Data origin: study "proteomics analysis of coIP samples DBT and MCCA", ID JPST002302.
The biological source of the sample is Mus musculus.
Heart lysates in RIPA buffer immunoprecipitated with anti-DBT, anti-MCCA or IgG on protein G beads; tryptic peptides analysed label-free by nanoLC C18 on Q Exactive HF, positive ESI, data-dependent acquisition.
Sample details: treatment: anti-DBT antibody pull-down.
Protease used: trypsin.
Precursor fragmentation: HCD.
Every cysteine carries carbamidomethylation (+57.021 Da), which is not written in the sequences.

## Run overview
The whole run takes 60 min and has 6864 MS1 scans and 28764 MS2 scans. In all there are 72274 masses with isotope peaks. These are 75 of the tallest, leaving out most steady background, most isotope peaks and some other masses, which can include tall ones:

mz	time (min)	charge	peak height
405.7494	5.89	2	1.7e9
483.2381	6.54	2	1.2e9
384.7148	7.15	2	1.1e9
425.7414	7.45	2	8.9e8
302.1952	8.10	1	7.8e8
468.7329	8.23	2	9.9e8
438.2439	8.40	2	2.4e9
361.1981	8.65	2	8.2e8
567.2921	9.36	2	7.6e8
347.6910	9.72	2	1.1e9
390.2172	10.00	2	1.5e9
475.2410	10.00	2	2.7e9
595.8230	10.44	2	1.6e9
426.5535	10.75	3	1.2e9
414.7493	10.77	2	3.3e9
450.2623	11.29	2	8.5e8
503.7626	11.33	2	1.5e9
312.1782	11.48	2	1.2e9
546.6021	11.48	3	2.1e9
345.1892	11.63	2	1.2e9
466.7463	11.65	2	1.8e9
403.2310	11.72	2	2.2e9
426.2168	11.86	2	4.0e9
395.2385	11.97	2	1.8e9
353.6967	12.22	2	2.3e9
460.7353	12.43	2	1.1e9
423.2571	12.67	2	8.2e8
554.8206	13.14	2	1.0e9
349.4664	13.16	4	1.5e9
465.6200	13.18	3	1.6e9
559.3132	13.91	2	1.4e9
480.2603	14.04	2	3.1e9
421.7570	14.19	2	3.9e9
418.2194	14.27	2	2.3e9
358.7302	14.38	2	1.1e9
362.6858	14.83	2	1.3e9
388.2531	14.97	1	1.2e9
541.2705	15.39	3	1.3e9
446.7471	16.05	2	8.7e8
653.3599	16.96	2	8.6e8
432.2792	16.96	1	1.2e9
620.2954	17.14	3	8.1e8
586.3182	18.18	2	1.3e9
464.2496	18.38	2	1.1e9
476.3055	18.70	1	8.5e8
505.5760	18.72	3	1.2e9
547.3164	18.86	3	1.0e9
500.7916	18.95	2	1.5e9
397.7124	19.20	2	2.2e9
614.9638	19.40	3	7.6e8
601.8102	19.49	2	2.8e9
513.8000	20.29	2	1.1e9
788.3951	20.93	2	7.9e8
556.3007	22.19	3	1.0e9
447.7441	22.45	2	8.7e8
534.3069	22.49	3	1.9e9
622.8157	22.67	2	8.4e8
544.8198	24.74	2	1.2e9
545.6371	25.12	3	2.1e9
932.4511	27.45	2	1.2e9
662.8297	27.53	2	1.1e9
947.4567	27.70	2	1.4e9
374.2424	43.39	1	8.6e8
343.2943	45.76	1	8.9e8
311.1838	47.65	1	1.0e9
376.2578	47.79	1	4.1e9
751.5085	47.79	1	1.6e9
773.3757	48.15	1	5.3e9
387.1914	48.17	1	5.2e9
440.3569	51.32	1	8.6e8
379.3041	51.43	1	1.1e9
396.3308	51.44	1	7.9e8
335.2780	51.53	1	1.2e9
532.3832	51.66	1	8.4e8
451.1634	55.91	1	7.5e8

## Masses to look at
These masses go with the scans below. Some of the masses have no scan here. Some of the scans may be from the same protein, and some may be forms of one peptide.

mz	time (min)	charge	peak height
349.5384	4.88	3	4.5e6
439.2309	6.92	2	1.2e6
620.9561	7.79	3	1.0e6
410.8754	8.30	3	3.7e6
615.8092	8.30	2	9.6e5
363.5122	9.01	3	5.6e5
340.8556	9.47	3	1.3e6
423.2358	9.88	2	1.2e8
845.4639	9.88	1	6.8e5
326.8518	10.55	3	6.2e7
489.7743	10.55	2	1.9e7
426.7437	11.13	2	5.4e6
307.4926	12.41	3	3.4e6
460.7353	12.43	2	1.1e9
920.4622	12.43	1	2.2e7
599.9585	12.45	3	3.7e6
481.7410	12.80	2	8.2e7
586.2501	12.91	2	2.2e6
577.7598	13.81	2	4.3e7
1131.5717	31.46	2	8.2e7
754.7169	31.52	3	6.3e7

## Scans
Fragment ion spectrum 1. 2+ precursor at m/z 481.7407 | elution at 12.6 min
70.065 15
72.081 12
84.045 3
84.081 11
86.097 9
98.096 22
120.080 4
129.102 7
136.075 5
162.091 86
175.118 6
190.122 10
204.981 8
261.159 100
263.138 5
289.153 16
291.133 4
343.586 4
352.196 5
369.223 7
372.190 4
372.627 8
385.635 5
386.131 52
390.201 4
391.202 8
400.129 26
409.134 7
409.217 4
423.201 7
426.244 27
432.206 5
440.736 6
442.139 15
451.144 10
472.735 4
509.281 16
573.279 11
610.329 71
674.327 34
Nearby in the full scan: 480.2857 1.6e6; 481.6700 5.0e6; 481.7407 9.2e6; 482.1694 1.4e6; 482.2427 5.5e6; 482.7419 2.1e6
Assignment: [Delta:H(2)C(2)]-VYTM[Oxidation]GPPR, fairly high
Fragment annotation: [(261.159, "a2"), (610.329, "y6-CH4SO"), (674.327, "y6"), (426.244, "y4"), (98.096, "a1"), (289.153, "b2"), (509.281, "y5-CH4SO"), (70.065, "P immonium"), (72.081, "V immonium"), (573.279, "y5"), (369.223, "y3"), (175.118, "y1"), (352.196, "y3-NH3"), (136.075, "Y immonium"), (409.217, "y4-NH3"), (372.190, "b3-H2O"), (390.201, "b3"), (472.735, "precursor-H2O^2+")]

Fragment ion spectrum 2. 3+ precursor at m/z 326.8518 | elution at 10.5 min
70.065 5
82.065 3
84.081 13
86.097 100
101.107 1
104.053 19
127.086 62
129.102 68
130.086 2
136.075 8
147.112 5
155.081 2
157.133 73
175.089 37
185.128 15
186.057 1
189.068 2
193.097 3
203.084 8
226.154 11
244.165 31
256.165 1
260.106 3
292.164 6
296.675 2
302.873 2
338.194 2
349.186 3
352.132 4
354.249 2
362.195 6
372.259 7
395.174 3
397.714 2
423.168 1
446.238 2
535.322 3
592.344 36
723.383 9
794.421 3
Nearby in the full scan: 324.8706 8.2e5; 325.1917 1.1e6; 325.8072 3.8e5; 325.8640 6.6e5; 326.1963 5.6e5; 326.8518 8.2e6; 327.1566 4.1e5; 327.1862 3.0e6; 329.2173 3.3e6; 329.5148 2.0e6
Assignment: ALAMGYKPK, high
Fragment annotation: [(86.097, "L/I immonium"), (157.133, "a2"), (129.102, "y1-H2O"), (175.089, "int AM-CO"), (592.344, "y5"), (244.165, "y2"), (104.053, "M immonium"), (185.128, "b2"), (84.081, "K-NH3 immonium"), (226.154, "y2-H2O"), (723.383, "y6"), (136.075, "Y immonium"), (203.084, "int AM"), (372.259, "y3"), (292.164, "int YK"), (362.195, "y6^2+"), (70.065, "P immonium"), (147.112, "y1"), (352.132, "int MGY"), (349.186, "int GYK"), (260.106, "int AMG"), (794.421, "y7"), (535.322, "y4"), (189.068, "int MG"), (130.086, "y1-NH3"), (296.675, "y5^2+"), (446.238, "int GYKP"), (354.249, "y3-H2O"), (397.714, "y7^2+"), (101.107, "K immonium"), (423.168, "int AMGY"), (256.165, "b3")]

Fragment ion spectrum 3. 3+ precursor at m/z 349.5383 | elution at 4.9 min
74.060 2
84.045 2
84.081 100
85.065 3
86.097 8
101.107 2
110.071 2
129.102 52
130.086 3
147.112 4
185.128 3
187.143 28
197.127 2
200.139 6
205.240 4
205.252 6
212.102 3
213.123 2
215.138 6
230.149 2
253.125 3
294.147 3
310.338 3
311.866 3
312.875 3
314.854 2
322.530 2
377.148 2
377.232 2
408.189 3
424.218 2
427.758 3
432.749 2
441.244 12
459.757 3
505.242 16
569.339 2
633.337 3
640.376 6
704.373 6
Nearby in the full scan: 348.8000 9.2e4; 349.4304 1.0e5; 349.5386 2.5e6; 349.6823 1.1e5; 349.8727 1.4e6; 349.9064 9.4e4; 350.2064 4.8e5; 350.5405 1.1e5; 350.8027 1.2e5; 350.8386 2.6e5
Assignment: KTLAKPNM[Oxidation]K, high
Fragment annotation: [(84.081, "K-NH3 immonium"), (129.102, "y1-H2O"), (505.242, "y4"), (441.244, "y4-CH4SO"), (86.097, "L/I immonium"), (704.373, "y6"), (640.376, "y6-CH4SO"), (147.112, "y1"), (130.086, "y1-NH3"), (427.758, "y8-CH4SO^2+"), (459.757, "y8^2+"), (294.147, "y2"), (253.125, "y4^2+"), (408.189, "y3"), (633.337, "y5"), (230.149, "b2"), (377.232, "b7^2+"), (213.123, "b2-NH3"), (569.339, "y5-CH4SO"), (101.107, "a1"), (74.060, "y1^2+")]

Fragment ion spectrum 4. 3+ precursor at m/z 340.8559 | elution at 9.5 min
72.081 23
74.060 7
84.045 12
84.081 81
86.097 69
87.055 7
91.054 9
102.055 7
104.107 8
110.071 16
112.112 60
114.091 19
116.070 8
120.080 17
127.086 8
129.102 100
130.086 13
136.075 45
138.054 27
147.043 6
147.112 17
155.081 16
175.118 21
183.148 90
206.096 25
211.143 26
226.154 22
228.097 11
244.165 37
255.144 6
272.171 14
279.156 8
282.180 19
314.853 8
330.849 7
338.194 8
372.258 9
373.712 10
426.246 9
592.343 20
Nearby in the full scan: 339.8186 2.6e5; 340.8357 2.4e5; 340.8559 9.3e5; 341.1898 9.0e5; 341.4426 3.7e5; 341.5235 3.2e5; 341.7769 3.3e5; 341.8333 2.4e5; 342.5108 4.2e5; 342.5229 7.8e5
Relative to scan 2, the neutral mass is about 42.01 Da heavier. Shared peaks include scan 2's y1, y2, y3 and y5.
Assignment: [Delta:H(2)C(2)]-ALAM[Oxidation]GYKPK, fairly high
Fragment annotation: [(129.102, "y1-H2O"), (183.148, "a2"), (84.081, "K-NH3 immonium"), (86.097, "L/I immonium"), (136.075, "Y immonium"), (244.165, "y2"), (211.143, "b2"), (226.154, "y2-H2O"), (592.343, "y5"), (282.180, "b3"), (147.112, "y1"), (130.086, "y1-NH3"), (372.258, "y3"), (74.060, "y1^2+")]

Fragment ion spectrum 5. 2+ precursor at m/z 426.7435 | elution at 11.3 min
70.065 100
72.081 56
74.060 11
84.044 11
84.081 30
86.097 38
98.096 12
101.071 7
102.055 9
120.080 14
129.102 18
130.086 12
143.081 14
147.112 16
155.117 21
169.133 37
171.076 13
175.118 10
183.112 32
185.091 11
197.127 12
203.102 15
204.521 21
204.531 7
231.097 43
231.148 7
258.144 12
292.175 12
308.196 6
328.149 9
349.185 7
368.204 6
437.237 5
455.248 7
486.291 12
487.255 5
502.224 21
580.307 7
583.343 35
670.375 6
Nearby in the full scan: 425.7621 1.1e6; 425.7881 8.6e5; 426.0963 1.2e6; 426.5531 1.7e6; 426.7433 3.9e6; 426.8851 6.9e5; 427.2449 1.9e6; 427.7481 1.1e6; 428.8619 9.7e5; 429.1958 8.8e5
Assignment: [Delta:H(2)C(2)]-VGSPPLEK, fairly high
Fragment annotation: [(70.065, "P immonium"), (72.081, "V immonium"), (86.097, "L/I immonium"), (583.343, "y5"), (183.112, "b2"), (84.081, "K-NH3 immonium"), (155.117, "a2"), (129.102, "y1-H2O"), (147.112, "y1"), (292.175, "y5^2+"), (130.086, "y1-NH3"), (258.144, "y2-H2O"), (98.096, "a1"), (486.291, "y4"), (84.044, "E-H2O immonium"), (185.091, "int SP"), (102.055, "E immonium"), (349.185, "b4-H2O"), (308.196, "int PPL"), (670.375, "y6"), (437.237, "int PPLE")]

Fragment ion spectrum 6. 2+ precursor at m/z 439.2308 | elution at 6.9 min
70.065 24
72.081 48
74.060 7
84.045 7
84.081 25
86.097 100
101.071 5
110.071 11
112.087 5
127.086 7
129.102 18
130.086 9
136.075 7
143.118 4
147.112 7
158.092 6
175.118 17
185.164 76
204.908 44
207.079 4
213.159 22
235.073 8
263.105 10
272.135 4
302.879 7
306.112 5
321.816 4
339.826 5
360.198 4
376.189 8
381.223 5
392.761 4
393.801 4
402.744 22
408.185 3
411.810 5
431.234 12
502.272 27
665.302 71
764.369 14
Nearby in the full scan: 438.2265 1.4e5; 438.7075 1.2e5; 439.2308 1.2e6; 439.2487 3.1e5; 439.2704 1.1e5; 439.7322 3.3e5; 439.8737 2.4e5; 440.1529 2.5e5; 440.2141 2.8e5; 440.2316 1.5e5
Assignment: LVM[Dioxidation]AAANR, fairly high
Fragment annotation: [(86.097, "L/I immonium"), (185.164, "a2"), (665.302, "y6"), (72.081, "V immonium"), (502.272, "y5"), (213.159, "b2"), (175.118, "y1"), (764.369, "y7"), (431.234, "y4"), (263.105, "int VM[Dioxidation]"), (235.073, "int M[Dioxidation]A"), (376.189, "b3"), (158.092, "y1-NH3"), (112.087, "R-NH3 immonium"), (306.112, "int M[Dioxidation]AA"), (272.135, "y2-NH3"), (207.079, "int M[Dioxidation]A-CO"), (360.198, "y3")]

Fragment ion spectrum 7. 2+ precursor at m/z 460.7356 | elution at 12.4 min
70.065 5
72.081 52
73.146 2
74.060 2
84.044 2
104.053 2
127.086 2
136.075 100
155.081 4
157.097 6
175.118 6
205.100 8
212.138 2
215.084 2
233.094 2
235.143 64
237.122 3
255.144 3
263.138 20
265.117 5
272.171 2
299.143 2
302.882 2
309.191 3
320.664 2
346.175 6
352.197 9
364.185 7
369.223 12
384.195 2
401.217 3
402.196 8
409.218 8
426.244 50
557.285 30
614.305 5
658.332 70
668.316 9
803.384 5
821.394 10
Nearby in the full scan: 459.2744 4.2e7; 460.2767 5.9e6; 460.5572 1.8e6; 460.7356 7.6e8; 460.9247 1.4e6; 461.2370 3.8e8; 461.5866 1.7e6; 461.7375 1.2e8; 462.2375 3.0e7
Against scan 1, this peptide measures about 42.01 Da lighter. Recurring here: that scan's y1, y3 and y4.
Assignment: VYTMGPPR, high
Fragment annotation: [(136.075, "Y immonium"), (658.332, "y6"), (235.143, "a2"), (72.081, "V immonium"), (426.244, "y4"), (557.285, "y5"), (263.138, "b2"), (369.223, "y3"), (821.394, "y7"), (352.197, "y3-NH3"), (402.196, "y7-H2O^2+"), (409.218, "y4-NH3"), (205.100, "int TM-CO"), (364.185, "b3"), (175.118, "y1"), (346.175, "b3-H2O"), (803.384, "y7-H2O"), (265.117, "int YT"), (70.065, "P immonium"), (155.081, "int GP"), (255.144, "y2-NH3"), (237.122, "int YT-CO"), (272.171, "y2"), (320.664, "y6-H2O^2+"), (233.094, "int TM"), (104.053, "M immonium"), (74.060, "T immonium"), (215.084, "int TM-H2O"), (127.086, "int GP-CO")]

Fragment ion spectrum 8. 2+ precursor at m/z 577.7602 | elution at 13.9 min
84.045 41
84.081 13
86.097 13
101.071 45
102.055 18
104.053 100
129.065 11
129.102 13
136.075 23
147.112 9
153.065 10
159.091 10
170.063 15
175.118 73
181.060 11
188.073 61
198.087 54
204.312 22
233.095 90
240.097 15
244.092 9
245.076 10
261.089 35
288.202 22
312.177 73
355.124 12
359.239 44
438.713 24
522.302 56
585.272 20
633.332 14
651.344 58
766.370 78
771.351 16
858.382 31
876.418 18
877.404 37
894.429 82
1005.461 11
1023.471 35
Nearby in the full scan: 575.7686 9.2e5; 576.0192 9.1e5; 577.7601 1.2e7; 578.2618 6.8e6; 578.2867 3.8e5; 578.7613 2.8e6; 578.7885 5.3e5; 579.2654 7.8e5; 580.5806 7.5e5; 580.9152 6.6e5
Assignment: MEQDEYALR, high
Fragment annotation: [(104.053, "M immonium"), (233.095, "a2"), (894.429, "y7"), (766.370, "y6"), (175.118, "y1"), (651.344, "y5"), (522.302, "y4"), (101.071, "Q immonium"), (359.239, "y3"), (84.045, "E-H2O immonium"), (877.404, "y7-NH3"), (1023.471, "y8"), (261.089, "b2"), (438.713, "y7-H2O^2+"), (136.075, "Y immonium"), (288.202, "y2"), (102.055, "E immonium"), (876.418, "y7-H2O"), (633.332, "y5-H2O"), (86.097, "L/I immonium"), (1005.461, "y8-H2O"), (245.076, "int DE"), (244.092, "int QD")]

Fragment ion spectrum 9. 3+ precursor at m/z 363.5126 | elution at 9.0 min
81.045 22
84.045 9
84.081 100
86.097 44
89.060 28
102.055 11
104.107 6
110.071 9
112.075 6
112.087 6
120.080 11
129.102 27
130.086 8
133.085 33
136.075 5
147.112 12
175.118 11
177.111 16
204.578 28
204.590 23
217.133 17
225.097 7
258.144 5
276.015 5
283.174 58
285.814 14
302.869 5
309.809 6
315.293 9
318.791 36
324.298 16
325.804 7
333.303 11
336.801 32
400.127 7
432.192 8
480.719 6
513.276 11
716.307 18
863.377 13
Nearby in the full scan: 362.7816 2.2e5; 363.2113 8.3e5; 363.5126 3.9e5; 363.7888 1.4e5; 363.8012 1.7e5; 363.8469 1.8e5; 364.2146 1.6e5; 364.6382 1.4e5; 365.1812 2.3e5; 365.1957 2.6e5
Assignment: KPFGEHW[Dioxidation]R, very low
Fragment annotation: [(84.081, "K-NH3 immonium"), (716.307, "y5"), (863.377, "y6"), (120.080, "F immonium"), (175.118, "y1"), (102.055, "E immonium"), (110.071, "H immonium"), (84.045, "E-H2O immonium"), (432.192, "y6^2+"), (480.719, "y7^2+"), (112.087, "R-NH3 immonium")]

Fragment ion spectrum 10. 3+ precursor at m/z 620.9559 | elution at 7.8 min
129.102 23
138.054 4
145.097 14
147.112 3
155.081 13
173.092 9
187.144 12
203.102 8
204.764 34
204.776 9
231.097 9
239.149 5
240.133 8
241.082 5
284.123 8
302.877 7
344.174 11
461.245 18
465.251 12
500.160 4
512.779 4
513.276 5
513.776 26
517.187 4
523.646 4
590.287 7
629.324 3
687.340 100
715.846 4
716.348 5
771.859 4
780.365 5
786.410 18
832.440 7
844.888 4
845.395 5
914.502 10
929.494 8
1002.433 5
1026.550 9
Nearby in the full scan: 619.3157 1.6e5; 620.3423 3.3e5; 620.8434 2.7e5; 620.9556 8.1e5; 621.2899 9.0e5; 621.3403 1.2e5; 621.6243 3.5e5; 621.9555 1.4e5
Assignment: ATEEDGSEQKVPEATNR, high
Fragment annotation: [(687.340, "y6"), (786.410, "y7"), (461.245, "y4"), (145.097, "a2"), (155.081, "b2-H2O"), (344.174, "y6^2+"), (914.502, "y8"), (173.092, "b2"), (231.097, "int TE"), (203.102, "int TE-CO"), (284.123, "b3-H2O"), (590.287, "y5"), (716.348, "y13^2+ iso1"), (845.395, "y15^2+ iso1"), (780.365, "y14^2+"), (513.276, "y9-NH3^2+"), (715.846, "y13^2+"), (771.859, "y14-NH3^2+"), (512.779, "y9-H2O^2+"), (844.888, "y15^2+")]

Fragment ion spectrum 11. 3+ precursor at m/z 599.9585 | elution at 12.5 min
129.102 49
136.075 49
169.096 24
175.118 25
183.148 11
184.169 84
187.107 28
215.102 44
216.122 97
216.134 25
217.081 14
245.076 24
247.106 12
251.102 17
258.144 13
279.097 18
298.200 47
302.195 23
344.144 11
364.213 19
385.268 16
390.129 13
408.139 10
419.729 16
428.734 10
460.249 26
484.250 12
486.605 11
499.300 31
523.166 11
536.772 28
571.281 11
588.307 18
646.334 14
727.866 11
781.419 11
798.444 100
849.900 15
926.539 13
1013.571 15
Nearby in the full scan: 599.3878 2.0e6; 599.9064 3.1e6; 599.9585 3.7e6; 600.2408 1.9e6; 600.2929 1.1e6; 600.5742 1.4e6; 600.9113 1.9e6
Assignment: VDEYDYSKPIQGQQK, high
Fragment annotation: [(798.444, "y7"), (136.075, "Y immonium"), (129.102, "y1-H2O"), (215.102, "b2"), (187.107, "a2"), (460.249, "y4"), (588.307, "y5"), (1013.571, "y9"), (849.900, "y14^2+"), (646.334, "y11^2+"), (258.144, "y2-NH3"), (926.539, "y8"), (390.129, "int DEY-H2O"), (571.281, "y5-NH3"), (523.166, "int DEYD"), (344.144, "b3"), (727.866, "y12^2+"), (781.419, "y7-NH3"), (408.139, "int DEY")]

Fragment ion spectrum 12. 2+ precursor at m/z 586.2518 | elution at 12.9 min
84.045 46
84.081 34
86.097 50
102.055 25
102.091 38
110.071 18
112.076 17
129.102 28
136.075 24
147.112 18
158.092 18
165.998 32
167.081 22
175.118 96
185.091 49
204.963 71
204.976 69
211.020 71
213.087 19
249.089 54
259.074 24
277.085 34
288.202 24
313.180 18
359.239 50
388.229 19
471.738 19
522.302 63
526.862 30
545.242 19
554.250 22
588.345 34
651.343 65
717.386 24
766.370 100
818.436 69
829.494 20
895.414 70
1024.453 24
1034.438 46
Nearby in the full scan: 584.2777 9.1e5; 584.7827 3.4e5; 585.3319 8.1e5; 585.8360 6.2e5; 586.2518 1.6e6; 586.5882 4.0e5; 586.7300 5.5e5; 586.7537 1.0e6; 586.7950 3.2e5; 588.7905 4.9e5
Against scan 8, the neutral mass is about 16.98 Da heavier. Shared peaks include that scan's y1, y2, y3, y4, y5 and y6.
Assignment: M[Oxidation]EQ[Deamidated]DEYALR, high
Fragment annotation: [(766.370, "y6"), (175.118, "y1"), (895.414, "y7"), (651.343, "y5"), (522.302, "y4"), (249.089, "a2"), (86.097, "L/I immonium"), (359.239, "y3"), (84.045, "E-H2O immonium"), (277.085, "b2"), (102.055, "E immonium"), (1024.453, "y8"), (259.074, "b2-H2O"), (136.075, "Y immonium"), (288.202, "y2"), (554.250, "precursor-CH4SO^2+"), (213.087, "b2-CH4SO"), (158.092, "y1-NH3")]

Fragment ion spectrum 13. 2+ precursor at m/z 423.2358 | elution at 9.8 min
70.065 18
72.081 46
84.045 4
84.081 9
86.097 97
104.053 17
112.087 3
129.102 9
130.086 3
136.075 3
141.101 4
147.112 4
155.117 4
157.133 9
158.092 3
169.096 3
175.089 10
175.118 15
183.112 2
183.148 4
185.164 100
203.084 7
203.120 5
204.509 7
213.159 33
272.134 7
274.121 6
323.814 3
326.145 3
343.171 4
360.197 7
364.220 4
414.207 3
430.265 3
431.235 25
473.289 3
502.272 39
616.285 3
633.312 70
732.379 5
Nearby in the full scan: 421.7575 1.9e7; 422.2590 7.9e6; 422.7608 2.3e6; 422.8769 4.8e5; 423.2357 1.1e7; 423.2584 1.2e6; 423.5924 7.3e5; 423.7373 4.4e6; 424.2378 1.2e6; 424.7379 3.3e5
Compared with scan 6, this peptide measures about 31.99 Da lighter. Shared peaks include that scan's b2, y1, y3, y4 and y5. Moved by the same mass: scan 6's y6 to 633.312, y7 to 732.379.
Assignment: LVMAAANR, high
Fragment annotation: [(185.164, "a2"), (86.097, "L/I immonium"), (633.312, "y6"), (72.081, "V immonium"), (502.272, "y5"), (213.159, "b2"), (431.235, "y4"), (104.053, "M immonium"), (175.118, "y1"), (175.089, "int MA-CO"), (203.084, "int MA"), (360.197, "y3"), (272.134, "y2-NH3"), (274.121, "int MAA"), (732.379, "y7"), (343.171, "y3-NH3"), (158.092, "y1-NH3"), (616.285, "y6-NH3"), (112.087, "R-NH3 immonium"), (414.207, "y4-NH3")]

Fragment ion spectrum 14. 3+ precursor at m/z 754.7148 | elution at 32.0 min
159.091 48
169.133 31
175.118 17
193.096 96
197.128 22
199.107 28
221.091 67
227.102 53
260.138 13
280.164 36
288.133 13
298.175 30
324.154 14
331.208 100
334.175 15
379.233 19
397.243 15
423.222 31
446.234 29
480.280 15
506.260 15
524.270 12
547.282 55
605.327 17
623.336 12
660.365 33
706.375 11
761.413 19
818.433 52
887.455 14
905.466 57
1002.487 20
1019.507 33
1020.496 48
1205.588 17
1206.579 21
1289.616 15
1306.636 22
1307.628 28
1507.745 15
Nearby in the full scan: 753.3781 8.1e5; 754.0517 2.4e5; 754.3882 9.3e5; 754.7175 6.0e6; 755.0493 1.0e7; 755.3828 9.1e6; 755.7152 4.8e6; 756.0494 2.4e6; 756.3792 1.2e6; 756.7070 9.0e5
Assignment: GYLPEPVTVTWNSGTLTN[Deamidated]GVR, high
Fragment annotation: [(331.208, "y3"), (193.096, "a2"), (221.091, "b2"), (905.466, "y9"), (547.282, "y5"), (227.102, "int PE"), (818.433, "y8"), (159.091, "W immonium"), (280.164, "int PVT-H2O"), (660.365, "y6"), (1019.507, "y10"), (169.133, "int PV-CO"), (423.222, "int PEPV"), (298.175, "int PVT"), (446.234, "y4"), (199.107, "int PE-CO"), (197.128, "int PV"), (1306.636, "y12"), (1002.487, "y10-NH3"), (761.413, "y7"), (1205.588, "y11"), (175.118, "y1"), (334.175, "b3"), (397.243, "int PVTV"), (1289.616, "y12-NH3"), (887.455, "y9-H2O"), (324.154, "int PEP"), (260.138, "int TW-CO"), (288.133, "int TW"), (524.270, "int PEPVT"), (623.336, "int PEPVTV")]

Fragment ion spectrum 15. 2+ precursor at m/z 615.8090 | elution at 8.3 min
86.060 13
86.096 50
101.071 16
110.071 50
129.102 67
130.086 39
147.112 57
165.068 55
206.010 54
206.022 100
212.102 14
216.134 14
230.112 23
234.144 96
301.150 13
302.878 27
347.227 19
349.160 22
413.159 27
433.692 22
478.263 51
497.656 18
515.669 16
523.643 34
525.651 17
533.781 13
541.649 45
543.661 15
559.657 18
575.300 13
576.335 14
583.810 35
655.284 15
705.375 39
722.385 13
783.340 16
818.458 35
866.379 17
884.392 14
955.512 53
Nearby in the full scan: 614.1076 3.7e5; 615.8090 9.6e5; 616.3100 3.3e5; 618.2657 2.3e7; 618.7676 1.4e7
Assignment: M[Oxidation]QHLEQTLSK, high
Fragment annotation: [(234.144, "y2"), (129.102, "y1-H2O"), (147.112, "y1"), (955.512, "y8"), (478.263, "y8^2+"), (86.096, "L/I immonium"), (110.071, "H immonium"), (130.086, "y1-NH3"), (705.375, "y6"), (818.458, "y7"), (583.810, "precursor-CH4SO^2+"), (413.159, "b3"), (230.112, "int QT"), (433.692, "b7-H2O^2+"), (349.160, "b3-CH4SO"), (347.227, "y3"), (866.379, "b7-H2O"), (101.071, "Q immonium"), (783.340, "b6"), (655.284, "b5"), (212.102, "b2-CH4SO"), (884.392, "b7"), (576.335, "y5"), (216.134, "y2-H2O"), (533.781, "y9-NH3^2+")]

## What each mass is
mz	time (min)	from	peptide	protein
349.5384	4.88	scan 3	KTLAKPNM[Oxidation]K	Hadhb
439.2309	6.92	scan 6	LVM[Dioxidation]AAANR	Hadhb
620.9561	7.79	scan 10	ATEEDGSEQKVPEATNR	Serpinc1
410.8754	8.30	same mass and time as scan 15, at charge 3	M[Oxidation]QHLEQTLSK	Serpina1c (or a close relative)
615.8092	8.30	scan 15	M[Oxidation]QHLEQTLSK	Serpina1c (or a close relative)
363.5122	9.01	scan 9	KPFGEHW[Dioxidation]R (only a guess)	Sdha, if the peptide is right
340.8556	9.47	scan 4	[Delta:H(2)C(2)]-ALAM[Oxidation]GYKPK	Hadhb
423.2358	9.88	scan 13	LVMAAANR	Hadhb
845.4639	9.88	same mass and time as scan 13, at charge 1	LVMAAANR	Hadhb
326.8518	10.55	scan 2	ALAMGYKPK	Hadhb
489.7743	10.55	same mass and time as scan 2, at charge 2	ALAMGYKPK	Hadhb
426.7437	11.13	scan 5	[Delta:H(2)C(2)]-VGSPPLEK	Hadhb
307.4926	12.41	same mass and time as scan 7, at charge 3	VYTMGPPR	-
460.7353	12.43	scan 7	VYTMGPPR	-
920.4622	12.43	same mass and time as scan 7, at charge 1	VYTMGPPR	-
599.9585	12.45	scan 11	VDEYDYSKPIQGQQK	Sdha
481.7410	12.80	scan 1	[Delta:H(2)C(2)]-VYTM[Oxidation]GPPR	-
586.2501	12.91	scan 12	M[Oxidation]EQ[Deamidated]DEYALR	Hadhb
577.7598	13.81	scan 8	MEQDEYALR	Hadhb
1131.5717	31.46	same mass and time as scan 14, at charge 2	GYLPEPVTVTWNSGTLTN[Deamidated]GVR	-
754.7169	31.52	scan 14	GYLPEPVTVTWNSGTLTN[Deamidated]GVR	-

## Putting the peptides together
- Scans 2, 3, 4, 5, 6, 8, 12 and 13: 5 peptides of Trifunctional enzyme subunit beta, mitochondrial (Hadhb, Q99JY0). These scans cover residues 45-53, 240-248, 327-335, 410-417 and 438-445 of its 475 residues.